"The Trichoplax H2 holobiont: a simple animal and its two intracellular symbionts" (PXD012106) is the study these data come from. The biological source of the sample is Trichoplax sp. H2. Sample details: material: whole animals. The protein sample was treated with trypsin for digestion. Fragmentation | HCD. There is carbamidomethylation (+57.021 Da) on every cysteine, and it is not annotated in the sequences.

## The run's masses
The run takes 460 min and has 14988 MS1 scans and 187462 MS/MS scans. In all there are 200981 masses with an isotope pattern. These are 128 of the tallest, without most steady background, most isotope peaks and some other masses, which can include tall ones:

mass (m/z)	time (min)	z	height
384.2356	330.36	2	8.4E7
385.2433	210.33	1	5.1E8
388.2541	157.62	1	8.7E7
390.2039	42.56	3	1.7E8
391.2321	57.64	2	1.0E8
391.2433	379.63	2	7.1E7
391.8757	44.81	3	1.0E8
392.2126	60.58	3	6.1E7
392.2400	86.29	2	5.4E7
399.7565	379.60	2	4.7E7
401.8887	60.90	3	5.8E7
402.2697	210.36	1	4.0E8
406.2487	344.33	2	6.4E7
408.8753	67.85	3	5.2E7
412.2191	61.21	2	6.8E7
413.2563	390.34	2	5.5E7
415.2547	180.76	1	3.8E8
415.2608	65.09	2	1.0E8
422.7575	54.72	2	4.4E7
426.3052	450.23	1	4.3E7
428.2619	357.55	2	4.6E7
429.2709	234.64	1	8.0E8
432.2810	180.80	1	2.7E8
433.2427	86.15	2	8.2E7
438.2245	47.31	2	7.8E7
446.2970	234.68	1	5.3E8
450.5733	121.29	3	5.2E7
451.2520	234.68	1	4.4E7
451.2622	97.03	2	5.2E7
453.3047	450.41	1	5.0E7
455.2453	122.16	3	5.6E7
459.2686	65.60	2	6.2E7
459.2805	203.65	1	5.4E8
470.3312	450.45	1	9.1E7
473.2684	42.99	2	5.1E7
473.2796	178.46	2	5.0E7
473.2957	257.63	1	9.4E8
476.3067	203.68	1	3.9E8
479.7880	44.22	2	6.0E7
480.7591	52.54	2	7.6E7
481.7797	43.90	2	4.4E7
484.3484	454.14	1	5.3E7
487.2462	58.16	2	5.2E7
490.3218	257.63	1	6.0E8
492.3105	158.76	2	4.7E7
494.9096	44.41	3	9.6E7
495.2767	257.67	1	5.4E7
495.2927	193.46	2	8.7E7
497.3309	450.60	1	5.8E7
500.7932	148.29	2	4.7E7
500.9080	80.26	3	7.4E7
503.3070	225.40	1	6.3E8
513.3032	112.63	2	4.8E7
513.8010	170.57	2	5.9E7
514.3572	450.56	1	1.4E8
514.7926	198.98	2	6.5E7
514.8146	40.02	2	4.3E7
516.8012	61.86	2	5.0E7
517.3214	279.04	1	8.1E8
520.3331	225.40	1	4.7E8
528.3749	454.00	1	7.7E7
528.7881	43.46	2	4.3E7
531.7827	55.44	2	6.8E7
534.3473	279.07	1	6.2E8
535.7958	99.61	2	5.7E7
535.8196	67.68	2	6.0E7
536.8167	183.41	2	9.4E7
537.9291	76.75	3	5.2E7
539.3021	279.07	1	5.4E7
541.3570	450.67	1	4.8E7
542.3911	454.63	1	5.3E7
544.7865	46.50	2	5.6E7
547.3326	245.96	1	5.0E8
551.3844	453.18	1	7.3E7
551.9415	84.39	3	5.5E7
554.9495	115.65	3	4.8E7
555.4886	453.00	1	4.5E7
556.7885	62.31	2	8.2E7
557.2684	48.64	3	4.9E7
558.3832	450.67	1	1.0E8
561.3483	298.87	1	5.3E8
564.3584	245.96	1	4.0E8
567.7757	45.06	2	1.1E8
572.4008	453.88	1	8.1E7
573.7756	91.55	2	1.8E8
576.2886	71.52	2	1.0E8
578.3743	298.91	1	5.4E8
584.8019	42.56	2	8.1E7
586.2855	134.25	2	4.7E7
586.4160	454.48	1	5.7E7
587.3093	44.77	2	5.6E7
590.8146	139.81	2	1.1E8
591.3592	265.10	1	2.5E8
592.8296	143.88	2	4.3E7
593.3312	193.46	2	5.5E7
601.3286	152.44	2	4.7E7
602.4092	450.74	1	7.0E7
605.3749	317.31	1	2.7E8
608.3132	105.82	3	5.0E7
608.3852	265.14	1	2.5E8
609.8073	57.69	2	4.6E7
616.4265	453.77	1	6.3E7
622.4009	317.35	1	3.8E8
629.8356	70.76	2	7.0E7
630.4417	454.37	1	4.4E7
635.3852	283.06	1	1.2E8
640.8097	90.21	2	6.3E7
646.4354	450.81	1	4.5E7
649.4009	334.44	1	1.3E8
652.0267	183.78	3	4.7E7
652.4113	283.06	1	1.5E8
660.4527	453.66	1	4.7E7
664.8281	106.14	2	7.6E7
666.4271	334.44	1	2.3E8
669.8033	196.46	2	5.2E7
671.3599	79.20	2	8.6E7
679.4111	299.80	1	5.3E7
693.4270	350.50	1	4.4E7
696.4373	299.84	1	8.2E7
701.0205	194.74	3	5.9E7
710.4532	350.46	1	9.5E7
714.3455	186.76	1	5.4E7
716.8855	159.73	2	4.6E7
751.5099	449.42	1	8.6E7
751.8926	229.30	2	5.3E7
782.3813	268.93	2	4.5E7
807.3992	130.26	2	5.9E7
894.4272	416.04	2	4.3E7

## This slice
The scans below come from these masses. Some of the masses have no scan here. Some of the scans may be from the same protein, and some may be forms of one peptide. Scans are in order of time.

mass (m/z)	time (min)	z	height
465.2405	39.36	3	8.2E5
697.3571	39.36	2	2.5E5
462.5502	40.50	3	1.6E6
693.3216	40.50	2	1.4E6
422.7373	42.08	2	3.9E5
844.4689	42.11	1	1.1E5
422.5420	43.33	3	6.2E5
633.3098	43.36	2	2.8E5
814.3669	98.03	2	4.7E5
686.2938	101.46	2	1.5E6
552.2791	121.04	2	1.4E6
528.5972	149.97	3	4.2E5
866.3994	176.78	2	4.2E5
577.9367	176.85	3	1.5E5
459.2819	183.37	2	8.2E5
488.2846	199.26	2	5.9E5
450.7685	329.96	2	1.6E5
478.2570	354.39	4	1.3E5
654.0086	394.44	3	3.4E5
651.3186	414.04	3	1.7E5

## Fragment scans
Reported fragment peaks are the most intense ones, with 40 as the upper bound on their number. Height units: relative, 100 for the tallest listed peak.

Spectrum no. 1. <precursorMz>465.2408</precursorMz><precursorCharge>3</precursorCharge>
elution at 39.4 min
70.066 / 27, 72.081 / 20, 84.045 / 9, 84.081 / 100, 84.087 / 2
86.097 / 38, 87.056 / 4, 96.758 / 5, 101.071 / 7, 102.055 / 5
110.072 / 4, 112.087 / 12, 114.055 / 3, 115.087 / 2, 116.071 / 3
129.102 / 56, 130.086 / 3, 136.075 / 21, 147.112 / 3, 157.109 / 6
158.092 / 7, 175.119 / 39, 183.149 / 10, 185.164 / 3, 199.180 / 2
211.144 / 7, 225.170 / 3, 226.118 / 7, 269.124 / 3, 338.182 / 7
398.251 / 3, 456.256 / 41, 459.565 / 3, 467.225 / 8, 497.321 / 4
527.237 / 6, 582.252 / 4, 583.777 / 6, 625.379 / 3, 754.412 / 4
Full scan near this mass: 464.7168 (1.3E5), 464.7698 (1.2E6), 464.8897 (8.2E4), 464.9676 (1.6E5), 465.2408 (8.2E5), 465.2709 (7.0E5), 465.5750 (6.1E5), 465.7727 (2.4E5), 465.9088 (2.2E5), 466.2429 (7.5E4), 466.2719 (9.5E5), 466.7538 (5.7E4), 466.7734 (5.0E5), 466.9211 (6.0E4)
Fragment matches: [(175.119, "y1 +R"), (338.182, "y2 +Y"), (467.225, "y3 +E"), (582.252, "y4 +D"), (527.237, "y8(2+)"), (583.777, "y9(2+) +L"), (157.109, "y1-H2O"), (158.092, "y1-NH3"), (211.144, "b2-NH3"), (459.565, "precursor-NH3(3+)"), (72.081, "Imm-V"), (84.045, "Imm-E-H2O"), (84.081, "Imm-K-NH3"), (86.097, "Imm-L/I"), (87.056, "Imm-N"), (102.055, "Imm-E"), (112.087, "Imm-R-NH3"), (136.075, "Imm-Y")]
Top hit: KVLNDKNDEYR (confidence 99%)
Protein: TOG domain-containing protein (TRIADDRAFT_51271, B3RI53, Trichoplax adhaerens)

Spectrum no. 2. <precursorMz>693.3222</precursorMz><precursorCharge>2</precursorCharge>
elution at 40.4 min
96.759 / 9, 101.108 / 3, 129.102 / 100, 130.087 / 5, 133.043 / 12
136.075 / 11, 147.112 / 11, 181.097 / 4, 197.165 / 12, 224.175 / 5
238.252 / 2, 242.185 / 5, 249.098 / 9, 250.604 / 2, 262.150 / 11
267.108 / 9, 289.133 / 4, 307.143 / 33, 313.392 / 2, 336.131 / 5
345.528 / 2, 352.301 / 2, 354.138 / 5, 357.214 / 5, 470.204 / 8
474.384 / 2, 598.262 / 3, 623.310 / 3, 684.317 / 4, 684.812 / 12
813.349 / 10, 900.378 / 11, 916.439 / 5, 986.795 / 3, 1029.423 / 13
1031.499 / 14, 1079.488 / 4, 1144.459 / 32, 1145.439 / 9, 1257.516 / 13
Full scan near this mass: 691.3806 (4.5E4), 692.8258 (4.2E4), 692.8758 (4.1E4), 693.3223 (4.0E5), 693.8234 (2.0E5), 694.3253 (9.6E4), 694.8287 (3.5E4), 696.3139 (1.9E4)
Fragment matches: [(147.112, "y1 +K"), (307.143, "y2 +C"), (470.204, "y3 +Y"), (598.262, "y4 +Q"), (813.349, "y6 +SQ"), (900.378, "y7 +S"), (1029.423, "y8 +E"), (1144.459, "y9 +D"), (242.185, "b2 +KL"), (357.214, "b3 +D"), (916.439, "b8"), (1079.488, "b9 +Y"), (129.102, "y1-H2O"), (130.087, "y1-NH3"), (289.133, "y2-H2O"), (224.175, "b2-H2O"), (101.108, "a1"), (684.317, "precursor-H2O(2+)"), (684.812, "precursor-NH3(2+)"), (133.043, "Imm-C(cam)"), (136.075, "Imm-Y")]
Top hit: KLDESSQQYCK (confidence 99%)
Protein: TOG domain-containing protein (TRIADDRAFT_51271, B3RI53, Trichoplax adhaerens)

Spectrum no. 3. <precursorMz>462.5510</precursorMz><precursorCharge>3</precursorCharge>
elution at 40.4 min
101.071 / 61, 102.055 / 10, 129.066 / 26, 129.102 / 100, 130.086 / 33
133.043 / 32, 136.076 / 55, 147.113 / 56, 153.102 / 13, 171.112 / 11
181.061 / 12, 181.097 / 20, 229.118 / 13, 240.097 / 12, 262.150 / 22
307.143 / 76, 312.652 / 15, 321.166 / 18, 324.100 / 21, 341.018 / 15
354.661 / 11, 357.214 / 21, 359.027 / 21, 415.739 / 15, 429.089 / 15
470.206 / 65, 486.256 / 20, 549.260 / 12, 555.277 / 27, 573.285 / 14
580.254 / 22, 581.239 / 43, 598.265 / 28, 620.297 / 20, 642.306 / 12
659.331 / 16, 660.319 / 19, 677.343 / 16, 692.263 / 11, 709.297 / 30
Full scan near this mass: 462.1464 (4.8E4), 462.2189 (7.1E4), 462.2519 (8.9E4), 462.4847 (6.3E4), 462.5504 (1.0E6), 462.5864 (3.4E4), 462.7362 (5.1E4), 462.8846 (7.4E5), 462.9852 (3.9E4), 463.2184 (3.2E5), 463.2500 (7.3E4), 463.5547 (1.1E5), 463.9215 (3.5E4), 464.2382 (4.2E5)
The same neutral mass as scan 2, at another charge and at about the same time. Recurring here: scan 2's b3, y1, y2, y3 and y4.
Fragment matches: [(147.113, "y1 +K"), (307.143, "y2 +C"), (470.206, "y3 +Y"), (598.265, "y4 +Q"), (357.214, "b3 +KLD"), (486.256, "b4 +E"), (573.285, "b5 +S"), (660.319, "b6 +S"), (129.102, "y1-H2O"), (130.086, "y1-NH3"), (580.254, "y4-H2O"), (581.239, "y4-NH3"), (709.297, "y5-NH3"), (555.277, "b5-H2O"), (642.306, "b6-H2O"), (229.118, "int. LD"), (324.100, "int. YC"), (101.071, "Imm-Q"), (102.055, "Imm-E"), (133.043, "Imm-C(cam)"), (136.076, "Imm-Y")]
Top hit: KLDESSQQYCK (confidence 99%)
Protein: TOG domain-containing protein (TRIADDRAFT_51271, B3RI53, Trichoplax adhaerens)

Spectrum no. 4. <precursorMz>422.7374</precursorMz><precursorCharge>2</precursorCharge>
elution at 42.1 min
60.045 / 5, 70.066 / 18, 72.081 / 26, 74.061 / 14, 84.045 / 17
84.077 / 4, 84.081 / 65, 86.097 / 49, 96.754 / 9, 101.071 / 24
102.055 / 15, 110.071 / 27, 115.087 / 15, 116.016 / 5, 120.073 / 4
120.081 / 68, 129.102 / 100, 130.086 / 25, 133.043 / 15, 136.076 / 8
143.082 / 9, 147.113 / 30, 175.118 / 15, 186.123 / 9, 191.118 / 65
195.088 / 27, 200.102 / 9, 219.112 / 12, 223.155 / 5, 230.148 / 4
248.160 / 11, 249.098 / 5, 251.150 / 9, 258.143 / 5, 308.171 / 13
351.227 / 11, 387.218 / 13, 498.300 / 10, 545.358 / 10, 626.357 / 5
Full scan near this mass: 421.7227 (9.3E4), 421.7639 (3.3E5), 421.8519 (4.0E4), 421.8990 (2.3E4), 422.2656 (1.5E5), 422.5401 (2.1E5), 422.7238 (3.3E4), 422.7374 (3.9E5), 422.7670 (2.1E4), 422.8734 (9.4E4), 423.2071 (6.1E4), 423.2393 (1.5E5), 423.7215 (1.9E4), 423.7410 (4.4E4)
Fragment matches: [(147.113, "y1 +K"), (248.160, "y2 +T"), (498.300, "y4 +HI"), (626.357, "y5 +Q"), (387.218, "y6(2+) +F"), (219.112, "b2 +AF"), (129.102, "y1-H2O"), (130.086, "y1-NH3"), (230.148, "y2-H2O"), (191.118, "a2"), (223.155, "int. HI-CO"), (251.150, "int. HI"), (74.061, "Imm-T"), (84.045, "Imm-Q-NH3"), (84.081, "Imm-K-NH3"), (86.097, "Imm-L/I"), (101.071, "Imm-Q"), (110.071, "Imm-H"), (120.081, "Imm-F")]
Top hit: AFQHITK (confidence 99%)
Protein: Uncharacterized protein (TRIADDRAFT_61150, B3SA65, Trichoplax adhaerens)

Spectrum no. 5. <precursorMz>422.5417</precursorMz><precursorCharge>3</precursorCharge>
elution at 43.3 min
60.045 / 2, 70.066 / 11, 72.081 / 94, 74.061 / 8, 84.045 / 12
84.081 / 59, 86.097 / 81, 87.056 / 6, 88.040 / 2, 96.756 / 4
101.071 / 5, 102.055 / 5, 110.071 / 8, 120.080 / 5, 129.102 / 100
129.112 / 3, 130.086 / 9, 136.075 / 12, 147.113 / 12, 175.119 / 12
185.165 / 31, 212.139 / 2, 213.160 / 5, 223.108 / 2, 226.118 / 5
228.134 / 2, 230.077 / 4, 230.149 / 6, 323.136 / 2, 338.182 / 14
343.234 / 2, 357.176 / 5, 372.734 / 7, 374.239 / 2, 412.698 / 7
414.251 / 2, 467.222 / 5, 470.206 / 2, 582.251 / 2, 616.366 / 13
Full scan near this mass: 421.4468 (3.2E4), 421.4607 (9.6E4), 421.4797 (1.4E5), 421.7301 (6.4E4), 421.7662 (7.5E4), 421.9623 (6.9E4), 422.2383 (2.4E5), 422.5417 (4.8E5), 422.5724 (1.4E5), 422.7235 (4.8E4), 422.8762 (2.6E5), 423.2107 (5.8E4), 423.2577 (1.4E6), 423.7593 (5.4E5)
Relative to scan 1, the neutral mass is about 128.10 Da lighter. Shared peaks include that scan's y1, y2, y3 and y4.
Fragment matches: [(175.119, "y1 +R"), (338.182, "y2 +Y"), (467.222, "y3 +E"), (582.251, "y4 +D"), (412.698, "y6(2+) +KN"), (470.206, "y7(2+) +D"), (213.160, "b2 +VL"), (185.165, "a2"), (228.134, "int. LN"), (230.077, "int. ND"), (72.081, "Imm-V"), (84.045, "Imm-E-H2O"), (84.081, "Imm-K-NH3"), (86.097, "Imm-L/I"), (87.056, "Imm-N"), (88.040, "Imm-D"), (102.055, "Imm-E"), (129.112, "Imm-R"), (136.075, "Imm-Y")]
Top hit: VLNDKNDEYR (confidence 99%)
Protein: TOG domain-containing protein (TRIADDRAFT_51271, B3RI53, Trichoplax adhaerens)

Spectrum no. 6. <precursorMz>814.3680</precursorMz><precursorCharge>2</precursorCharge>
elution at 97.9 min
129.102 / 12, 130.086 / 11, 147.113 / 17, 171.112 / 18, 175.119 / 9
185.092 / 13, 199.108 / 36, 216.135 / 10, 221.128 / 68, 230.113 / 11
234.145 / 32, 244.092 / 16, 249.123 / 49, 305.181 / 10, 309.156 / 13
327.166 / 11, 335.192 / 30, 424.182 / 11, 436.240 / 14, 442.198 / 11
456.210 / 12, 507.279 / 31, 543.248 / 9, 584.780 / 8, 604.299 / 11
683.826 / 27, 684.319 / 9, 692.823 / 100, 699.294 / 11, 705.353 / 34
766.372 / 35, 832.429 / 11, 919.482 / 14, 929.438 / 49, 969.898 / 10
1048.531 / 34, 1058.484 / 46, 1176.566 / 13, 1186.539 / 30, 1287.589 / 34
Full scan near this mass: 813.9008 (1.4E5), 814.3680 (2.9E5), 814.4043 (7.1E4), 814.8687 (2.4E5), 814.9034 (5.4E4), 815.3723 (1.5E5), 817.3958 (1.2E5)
Fragment matches: [(147.113, "y1 +K"), (234.145, "y2 +S"), (335.192, "y3 +T"), (436.240, "y4 +T"), (507.279, "y5 +A"), (766.372, "y7 +CV"), (929.438, "y8 +Y"), (1058.484, "y9 +E"), (1186.539, "y10 +Q"), (1287.589, "y11 +T"), (692.823, "y12(2+) +P"), (244.092, "b3 +AGD"), (442.198, "b5 +PT"), (699.294, "b7 +QE"), (129.102, "y1-H2O"), (130.086, "y1-NH3"), (216.135, "y2-H2O"), (683.826, "y12-H2O(2+)"), (684.319, "y12-NH3(2+)"), (424.182, "b5-H2O"), (171.112, "int. VA"), (199.108, "int. PT"), (230.113, "int. TQ"), (309.156, "int. PTQ-H2O"), (327.166, "int. PTQ"), (456.210, "int. PTQE")]
Top hit: AGDPTQEYCVATTSK (confidence 99%)
Protein: ZZ-type domain-containing protein (TRIADDRAFT_27823, B3S1D5, Trichoplax adhaerens)

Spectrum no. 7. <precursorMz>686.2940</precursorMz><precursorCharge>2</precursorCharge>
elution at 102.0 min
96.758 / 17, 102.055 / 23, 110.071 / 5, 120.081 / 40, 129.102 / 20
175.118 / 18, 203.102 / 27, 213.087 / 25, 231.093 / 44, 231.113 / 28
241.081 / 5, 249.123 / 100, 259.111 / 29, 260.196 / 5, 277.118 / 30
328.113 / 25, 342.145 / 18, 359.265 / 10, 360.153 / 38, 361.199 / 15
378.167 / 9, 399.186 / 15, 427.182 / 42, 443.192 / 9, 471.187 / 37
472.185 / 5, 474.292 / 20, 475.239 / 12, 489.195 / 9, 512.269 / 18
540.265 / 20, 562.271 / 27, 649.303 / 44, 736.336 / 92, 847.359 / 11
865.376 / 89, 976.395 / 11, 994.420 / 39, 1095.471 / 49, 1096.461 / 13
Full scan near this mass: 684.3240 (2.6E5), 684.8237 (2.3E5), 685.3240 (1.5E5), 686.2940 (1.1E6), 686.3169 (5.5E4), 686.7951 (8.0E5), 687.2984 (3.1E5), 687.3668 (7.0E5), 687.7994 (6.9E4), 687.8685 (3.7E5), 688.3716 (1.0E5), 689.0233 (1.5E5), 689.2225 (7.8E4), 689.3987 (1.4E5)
Fragment matches: [(175.118, "y1 +R"), (361.199, "y2 +W"), (475.239, "y3 +N"), (562.271, "y4 +S"), (649.303, "y5 +S"), (736.336, "y6 +S"), (865.376, "y7 +E"), (994.420, "y8 +E"), (1095.471, "y9 +T"), (277.118, "b2 +EF"), (378.167, "b3 +T"), (847.359, "y7-H2O"), (360.153, "b3-H2O"), (489.195, "b4-H2O"), (102.055, "a1"), (249.123, "a2"), (120.081, "Imm-F")]
Top hit: EFTEESSSNWR (confidence 99%)
Protein: HMG box domain-containing protein (TRIADDRAFT_59858, B3S6M5, Trichoplax adhaerens)

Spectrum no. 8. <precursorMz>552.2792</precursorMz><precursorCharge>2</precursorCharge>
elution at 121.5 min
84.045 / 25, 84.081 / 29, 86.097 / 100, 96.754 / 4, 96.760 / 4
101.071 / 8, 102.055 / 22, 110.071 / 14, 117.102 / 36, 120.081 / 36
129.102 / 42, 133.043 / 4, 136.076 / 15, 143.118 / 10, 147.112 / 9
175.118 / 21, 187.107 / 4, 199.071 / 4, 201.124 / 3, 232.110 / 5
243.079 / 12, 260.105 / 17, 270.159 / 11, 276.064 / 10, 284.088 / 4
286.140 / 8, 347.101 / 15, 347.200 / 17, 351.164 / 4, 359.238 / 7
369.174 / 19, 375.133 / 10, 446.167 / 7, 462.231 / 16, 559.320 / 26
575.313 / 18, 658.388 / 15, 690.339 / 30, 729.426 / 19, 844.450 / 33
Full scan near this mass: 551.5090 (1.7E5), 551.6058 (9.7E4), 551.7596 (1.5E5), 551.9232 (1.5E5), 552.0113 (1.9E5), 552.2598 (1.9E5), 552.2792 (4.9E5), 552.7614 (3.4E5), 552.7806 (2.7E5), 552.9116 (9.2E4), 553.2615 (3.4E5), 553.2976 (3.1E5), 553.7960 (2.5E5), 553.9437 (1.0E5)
Fragment matches: [(175.118, "y1 +R"), (359.238, "y3 +LA"), (559.320, "y5 +AE"), (658.388, "y6 +V"), (729.426, "y7 +A"), (844.450, "y8 +D"), (260.105, "b2 +VC"), (375.133, "b3 +D"), (446.167, "b4 +A"), (232.110, "a2"), (286.140, "int. DAV"), (347.101, "int. CDA"), (84.045, "Imm-E-H2O"), (86.097, "Imm-L/I"), (102.055, "Imm-E"), (133.043, "Imm-C(cam)")]
Top hit: VCDAVAELAR (confidence 99%)
Protein: TOG domain-containing protein (TRIADDRAFT_51271, B3RI53, Trichoplax adhaerens)

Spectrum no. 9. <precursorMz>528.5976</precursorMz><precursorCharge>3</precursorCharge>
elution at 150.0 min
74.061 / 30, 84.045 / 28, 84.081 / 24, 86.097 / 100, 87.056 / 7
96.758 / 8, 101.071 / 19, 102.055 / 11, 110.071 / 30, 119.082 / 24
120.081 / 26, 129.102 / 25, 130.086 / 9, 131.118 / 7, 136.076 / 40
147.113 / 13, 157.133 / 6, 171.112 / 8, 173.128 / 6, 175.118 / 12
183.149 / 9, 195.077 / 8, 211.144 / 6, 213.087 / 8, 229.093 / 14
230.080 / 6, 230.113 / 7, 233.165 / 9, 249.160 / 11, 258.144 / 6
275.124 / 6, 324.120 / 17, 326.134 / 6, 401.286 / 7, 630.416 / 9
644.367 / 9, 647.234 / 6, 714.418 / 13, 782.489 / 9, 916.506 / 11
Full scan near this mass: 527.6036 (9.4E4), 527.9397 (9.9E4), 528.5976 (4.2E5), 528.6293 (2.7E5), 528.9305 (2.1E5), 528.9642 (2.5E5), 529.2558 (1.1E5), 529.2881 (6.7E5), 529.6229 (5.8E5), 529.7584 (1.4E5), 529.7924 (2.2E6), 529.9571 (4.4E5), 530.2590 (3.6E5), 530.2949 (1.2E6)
Fragment matches: [(175.118, "y1 +R"), (401.286, "y3 +IL"), (916.506, "y8"), (230.113, "b2 +TQ"), (213.087, "b2-NH3"), (326.134, "b5-NH3(2+)"), (74.061, "a1"), (84.045, "Imm-Q-NH3"), (86.097, "Imm-L/I"), (101.071, "Imm-Q"), (110.071, "Imm-H")]
Top hit: TQWDHPTTTDILR (confidence 90%)
Protein: ZZ-type domain-containing protein (TRIADDRAFT_27823, B3S1D5, Trichoplax adhaerens)

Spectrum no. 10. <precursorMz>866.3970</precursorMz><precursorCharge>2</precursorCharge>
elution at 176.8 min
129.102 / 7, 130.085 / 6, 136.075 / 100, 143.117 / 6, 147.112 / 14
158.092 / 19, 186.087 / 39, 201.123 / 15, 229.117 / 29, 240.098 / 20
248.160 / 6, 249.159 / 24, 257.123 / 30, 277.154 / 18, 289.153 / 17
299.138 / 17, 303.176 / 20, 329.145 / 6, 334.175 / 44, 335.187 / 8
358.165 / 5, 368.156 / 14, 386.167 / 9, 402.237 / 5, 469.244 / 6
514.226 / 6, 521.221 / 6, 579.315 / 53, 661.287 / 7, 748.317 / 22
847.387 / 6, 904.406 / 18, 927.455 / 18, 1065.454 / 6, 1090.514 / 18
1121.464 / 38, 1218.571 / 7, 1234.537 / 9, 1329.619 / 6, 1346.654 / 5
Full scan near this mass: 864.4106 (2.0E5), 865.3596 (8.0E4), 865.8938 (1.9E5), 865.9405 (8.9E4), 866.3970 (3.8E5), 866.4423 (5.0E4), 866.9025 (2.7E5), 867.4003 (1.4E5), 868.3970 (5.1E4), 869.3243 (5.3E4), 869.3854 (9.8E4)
Fragment matches: [(147.112, "y1 +K"), (248.160, "y2 +T"), (335.187, "y3 +S"), (579.315, "y5 +PF"), (927.455, "y8 +SNF"), (1090.514, "y9 +Y"), (1218.571, "y10 +Q"), (1346.654, "y11 +Q"), (186.087, "b2 +NA"), (257.123, "b3 +A"), (386.167, "b4 +E"), (514.226, "b5 +Q"), (129.102, "y1-H2O"), (130.085, "y1-NH3"), (1329.619, "y11-NH3"), (240.098, "b3-NH3"), (368.156, "b4-H2O"), (158.092, "a2"), (329.145, "int. AEQ"), (136.075, "Imm-Y")]
Top hit: NAAEQQYSNFPFSTK (confidence 90%)
Protein: TOG domain-containing protein (TRIADDRAFT_51271, B3RI53, Trichoplax adhaerens)

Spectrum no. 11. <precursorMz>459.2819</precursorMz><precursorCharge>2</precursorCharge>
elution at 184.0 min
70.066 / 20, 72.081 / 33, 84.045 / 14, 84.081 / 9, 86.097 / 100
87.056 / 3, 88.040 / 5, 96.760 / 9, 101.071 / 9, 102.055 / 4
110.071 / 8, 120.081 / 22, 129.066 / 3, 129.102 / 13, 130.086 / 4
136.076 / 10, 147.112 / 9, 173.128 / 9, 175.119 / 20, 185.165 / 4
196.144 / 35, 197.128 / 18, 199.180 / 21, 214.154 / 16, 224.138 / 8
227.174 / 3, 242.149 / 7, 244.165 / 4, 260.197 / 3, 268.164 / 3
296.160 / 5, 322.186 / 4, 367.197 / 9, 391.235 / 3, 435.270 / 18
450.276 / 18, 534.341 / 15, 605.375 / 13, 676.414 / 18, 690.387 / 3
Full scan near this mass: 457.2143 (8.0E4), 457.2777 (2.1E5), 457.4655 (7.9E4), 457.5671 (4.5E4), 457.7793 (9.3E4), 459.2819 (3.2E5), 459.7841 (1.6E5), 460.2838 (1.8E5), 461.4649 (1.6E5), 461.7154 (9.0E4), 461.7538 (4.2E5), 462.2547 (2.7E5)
Fragment matches: [(175.119, "y1 +R"), (322.186, "y2 +F"), (435.270, "y3 +L"), (534.341, "y4 +V"), (605.375, "y5 +A"), (676.414, "y6 +A"), (242.149, "b2 +QL"), (224.138, "b2-H2O"), (296.160, "b3-NH3"), (367.197, "b4-NH3"), (101.071, "a1"), (214.154, "a2"), (450.276, "precursor-H2O(2+)"), (72.081, "Imm-V"), (84.045, "Imm-Q-NH3"), (86.097, "Imm-L/I"), (120.081, "Imm-F")]
Top hit: QLAAVLFR (confidence 99%)
Protein: TOG domain-containing protein (TRIADDRAFT_51271, B3RI53, Trichoplax adhaerens)

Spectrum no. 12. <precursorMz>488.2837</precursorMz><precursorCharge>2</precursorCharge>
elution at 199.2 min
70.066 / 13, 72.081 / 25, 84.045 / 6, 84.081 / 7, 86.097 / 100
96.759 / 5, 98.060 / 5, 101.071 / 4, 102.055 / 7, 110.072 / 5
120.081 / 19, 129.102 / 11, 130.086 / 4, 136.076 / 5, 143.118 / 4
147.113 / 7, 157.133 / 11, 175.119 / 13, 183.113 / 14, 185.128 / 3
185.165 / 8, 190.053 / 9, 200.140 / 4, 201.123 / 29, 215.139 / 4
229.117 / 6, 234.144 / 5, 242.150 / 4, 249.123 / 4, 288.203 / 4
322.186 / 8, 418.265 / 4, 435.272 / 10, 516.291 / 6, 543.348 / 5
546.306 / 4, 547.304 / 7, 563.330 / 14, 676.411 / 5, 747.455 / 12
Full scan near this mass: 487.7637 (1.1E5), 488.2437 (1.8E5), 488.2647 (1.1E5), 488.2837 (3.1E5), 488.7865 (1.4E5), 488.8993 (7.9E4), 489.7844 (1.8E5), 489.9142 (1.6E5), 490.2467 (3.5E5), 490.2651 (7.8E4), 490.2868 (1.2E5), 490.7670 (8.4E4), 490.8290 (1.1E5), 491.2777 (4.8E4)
Fragment matches: [(175.119, "y1 +R"), (322.186, "y2 +F"), (435.272, "y3 +I"), (563.330, "y4 +Q"), (676.411, "y5 +L"), (747.455, "y6 +A"), (229.117, "b2 +EV"), (546.306, "y4-NH3"), (102.055, "a1"), (201.123, "a2"), (157.133, "int. AL-CO"), (185.128, "int. AL"), (242.150, "int. LQ"), (72.081, "Imm-V"), (84.045, "Imm-E-H2O"), (86.097, "Imm-L/I"), (101.071, "Imm-Q"), (120.081, "Imm-F")]
Top hit: EVALQIFR (confidence 99%)
Protein: TOG domain-containing protein (TRIADDRAFT_51271, B3RI53, Trichoplax adhaerens)

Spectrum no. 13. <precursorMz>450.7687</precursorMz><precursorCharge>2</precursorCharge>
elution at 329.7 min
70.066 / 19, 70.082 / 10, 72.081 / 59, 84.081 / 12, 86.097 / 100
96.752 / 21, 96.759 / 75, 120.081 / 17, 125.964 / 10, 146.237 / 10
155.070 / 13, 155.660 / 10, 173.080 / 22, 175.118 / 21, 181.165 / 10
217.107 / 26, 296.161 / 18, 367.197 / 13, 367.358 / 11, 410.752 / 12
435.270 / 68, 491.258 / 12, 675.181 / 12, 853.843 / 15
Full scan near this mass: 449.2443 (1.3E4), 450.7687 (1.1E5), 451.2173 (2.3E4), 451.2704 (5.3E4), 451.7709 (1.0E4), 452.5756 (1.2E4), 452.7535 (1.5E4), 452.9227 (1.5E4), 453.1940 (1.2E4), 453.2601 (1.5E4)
Fragment matches: [(175.118, "y1 +R"), (435.270, "y3 +LF"), (296.161, "b3 +(pyro)-QLA"), (367.197, "b4 +A"), (72.081, "Imm-V"), (86.097, "Imm-L/I"), (120.081, "Imm-F")]
Top hit: (pyro)-QLAAVLFR (confidence 99%)
Protein: TOG domain-containing protein (TRIADDRAFT_51271, B3RI53, Trichoplax adhaerens)

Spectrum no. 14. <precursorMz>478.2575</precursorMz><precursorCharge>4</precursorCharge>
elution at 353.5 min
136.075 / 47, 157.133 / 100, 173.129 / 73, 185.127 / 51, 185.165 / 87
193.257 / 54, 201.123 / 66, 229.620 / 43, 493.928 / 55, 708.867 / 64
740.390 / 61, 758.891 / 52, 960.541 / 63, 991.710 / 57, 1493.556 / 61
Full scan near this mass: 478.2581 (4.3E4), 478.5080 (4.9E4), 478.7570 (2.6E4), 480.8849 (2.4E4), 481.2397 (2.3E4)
Fragment matches: [(960.541, "y8"), (740.390, "y13(2+)"), (493.928, "y13(3+)"), (201.123, "b2 +LS"), (173.129, "a2")]
Top hit: LSVMHGDPLSIKENIEK (confidence 60%)
Protein: HMG box domain-containing protein (TRIADDRAFT_59858, B3S6M5, Trichoplax adhaerens), if the peptide is right

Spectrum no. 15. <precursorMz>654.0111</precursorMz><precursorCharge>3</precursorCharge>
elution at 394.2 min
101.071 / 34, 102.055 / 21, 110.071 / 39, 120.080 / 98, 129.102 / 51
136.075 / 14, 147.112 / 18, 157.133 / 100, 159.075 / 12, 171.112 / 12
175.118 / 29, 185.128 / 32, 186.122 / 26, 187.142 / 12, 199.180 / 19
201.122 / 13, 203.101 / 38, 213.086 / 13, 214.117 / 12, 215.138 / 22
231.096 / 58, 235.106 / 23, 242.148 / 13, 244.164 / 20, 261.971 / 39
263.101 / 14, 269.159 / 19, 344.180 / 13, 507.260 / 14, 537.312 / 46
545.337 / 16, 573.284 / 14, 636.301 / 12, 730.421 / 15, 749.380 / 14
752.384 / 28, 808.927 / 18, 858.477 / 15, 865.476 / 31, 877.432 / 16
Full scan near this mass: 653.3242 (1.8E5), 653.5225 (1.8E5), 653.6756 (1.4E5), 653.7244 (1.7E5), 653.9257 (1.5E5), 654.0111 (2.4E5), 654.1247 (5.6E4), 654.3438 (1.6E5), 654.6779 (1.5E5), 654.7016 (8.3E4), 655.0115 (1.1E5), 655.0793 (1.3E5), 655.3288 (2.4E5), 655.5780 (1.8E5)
Fragment matches: [(175.118, "y1 +R"), (752.384, "y13(2+)"), (808.927, "y14(2+) +L"), (865.476, "y15(2+) +L"), (231.096, "b2 +TE"), (344.180, "b3 +L"), (213.086, "b2-H2O"), (203.101, "a2"), (101.071, "Imm-Q"), (102.055, "Imm-E")]
Top hit: TELLTALQSEESDLVRR (confidence 70%)
Protein: TOG domain-containing protein (TRIADDRAFT_51271, B3RI53, Trichoplax adhaerens), if the peptide is right

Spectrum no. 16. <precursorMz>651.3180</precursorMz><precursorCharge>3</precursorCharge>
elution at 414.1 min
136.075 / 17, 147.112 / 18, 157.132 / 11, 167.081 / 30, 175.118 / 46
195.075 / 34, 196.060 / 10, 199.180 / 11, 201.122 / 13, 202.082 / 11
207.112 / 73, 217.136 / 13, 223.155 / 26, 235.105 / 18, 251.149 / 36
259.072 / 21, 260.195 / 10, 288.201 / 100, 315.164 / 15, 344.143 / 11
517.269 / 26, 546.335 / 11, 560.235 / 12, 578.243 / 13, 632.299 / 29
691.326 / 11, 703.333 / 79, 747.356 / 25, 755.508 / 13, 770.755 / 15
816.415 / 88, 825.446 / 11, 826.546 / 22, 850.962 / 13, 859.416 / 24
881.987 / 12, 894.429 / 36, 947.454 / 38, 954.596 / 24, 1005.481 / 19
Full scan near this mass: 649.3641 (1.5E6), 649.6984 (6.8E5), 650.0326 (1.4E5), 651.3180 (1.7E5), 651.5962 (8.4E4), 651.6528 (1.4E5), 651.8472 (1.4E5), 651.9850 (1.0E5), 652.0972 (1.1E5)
Fragment matches: [(175.118, "y1 +R"), (288.201, "y2 +I"), (517.269, "y4 +ND"), (632.299, "y5 +D"), (703.333, "y6 +A"), (816.415, "y7 +L"), (947.454, "y8 +M"), (859.416, "y15(2+)"), (235.105, "b2 +SF"), (578.243, "b5 +DDL"), (691.326, "b6 +L"), (1005.481, "b9 +SNL"), (560.235, "b5-H2O"), (207.112, "a2"), (201.122, "int. LS"), (202.082, "int. SN"), (315.164, "int. LSN"), (344.143, "int. DDL")]
Top hit: SFDDLLSNLMLADNDIR (confidence 99%)
Protein: TOG domain-containing protein (TRIADDRAFT_51271, B3RI53, Trichoplax adhaerens)

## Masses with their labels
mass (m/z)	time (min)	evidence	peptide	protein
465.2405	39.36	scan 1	KVLNDKNDEYR	TOG domain-containing protein (B3RI53)
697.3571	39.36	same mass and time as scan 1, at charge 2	KVLNDKNDEYR	TOG domain-containing protein (B3RI53)
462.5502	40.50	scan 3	KLDESSQQYCK	TOG domain-containing protein (B3RI53)
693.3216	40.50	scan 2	KLDESSQQYCK	TOG domain-containing protein (B3RI53)
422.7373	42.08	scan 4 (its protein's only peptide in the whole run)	AFQHITK	Uncharacterized protein (B3SA65) (rests on one peptide)
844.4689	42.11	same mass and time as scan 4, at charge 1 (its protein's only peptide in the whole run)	AFQHITK	Uncharacterized protein (B3SA65) (rests on one peptide)
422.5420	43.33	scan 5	VLNDKNDEYR	TOG domain-containing protein (B3RI53)
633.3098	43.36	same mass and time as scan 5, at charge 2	VLNDKNDEYR	TOG domain-containing protein (B3RI53)
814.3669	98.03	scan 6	AGDPTQEYCVATTSK	ZZ-type domain-containing protein (B3S1D5)
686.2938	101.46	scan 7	EFTEESSSNWR	HMG box domain-containing protein (B3S6M5)
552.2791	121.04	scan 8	VCDAVAELAR	TOG domain-containing protein (B3RI53)
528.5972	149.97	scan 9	TQWDHPTTTDILR	ZZ-type domain-containing protein (B3S1D5)
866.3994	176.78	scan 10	NAAEQQYSNFPFSTK	TOG domain-containing protein (B3RI53)
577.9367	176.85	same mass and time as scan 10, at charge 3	NAAEQQYSNFPFSTK	TOG domain-containing protein (B3RI53)
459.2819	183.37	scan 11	QLAAVLFR	TOG domain-containing protein (B3RI53)
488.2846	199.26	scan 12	EVALQIFR	TOG domain-containing protein (B3RI53)
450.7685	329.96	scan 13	(pyro)-QLAAVLFR	TOG domain-containing protein (B3RI53)
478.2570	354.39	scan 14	LSVMHGDPLSIKENIEK (uncertain)	HMG box domain-containing protein (B3S6M5), if the peptide is right
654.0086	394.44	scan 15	TELLTALQSEESDLVRR (uncertain)	TOG domain-containing protein (B3RI53), if the peptide is right
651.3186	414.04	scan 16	SFDDLLSNLMLADNDIR	TOG domain-containing protein (B3RI53)

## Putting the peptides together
- Scans 1, 2, 3, 5, 8, 10, 11, 12, 13 and 16: 8 peptides of TOG domain-containing protein (TRIADDRAFT_51271, B3RI53, Trichoplax adhaerens). These scans cover residues 6-37, 55-84, 103-112 and 143-150 of its 1058 residues. Scan 15 may belong here too.
- Scans 6 and 9: 2 peptides of ZZ-type domain-containing protein (TRIADDRAFT_27823, B3S1D5, Trichoplax adhaerens). These scans cover residues 12-24 and 290-304 of its 400 residues.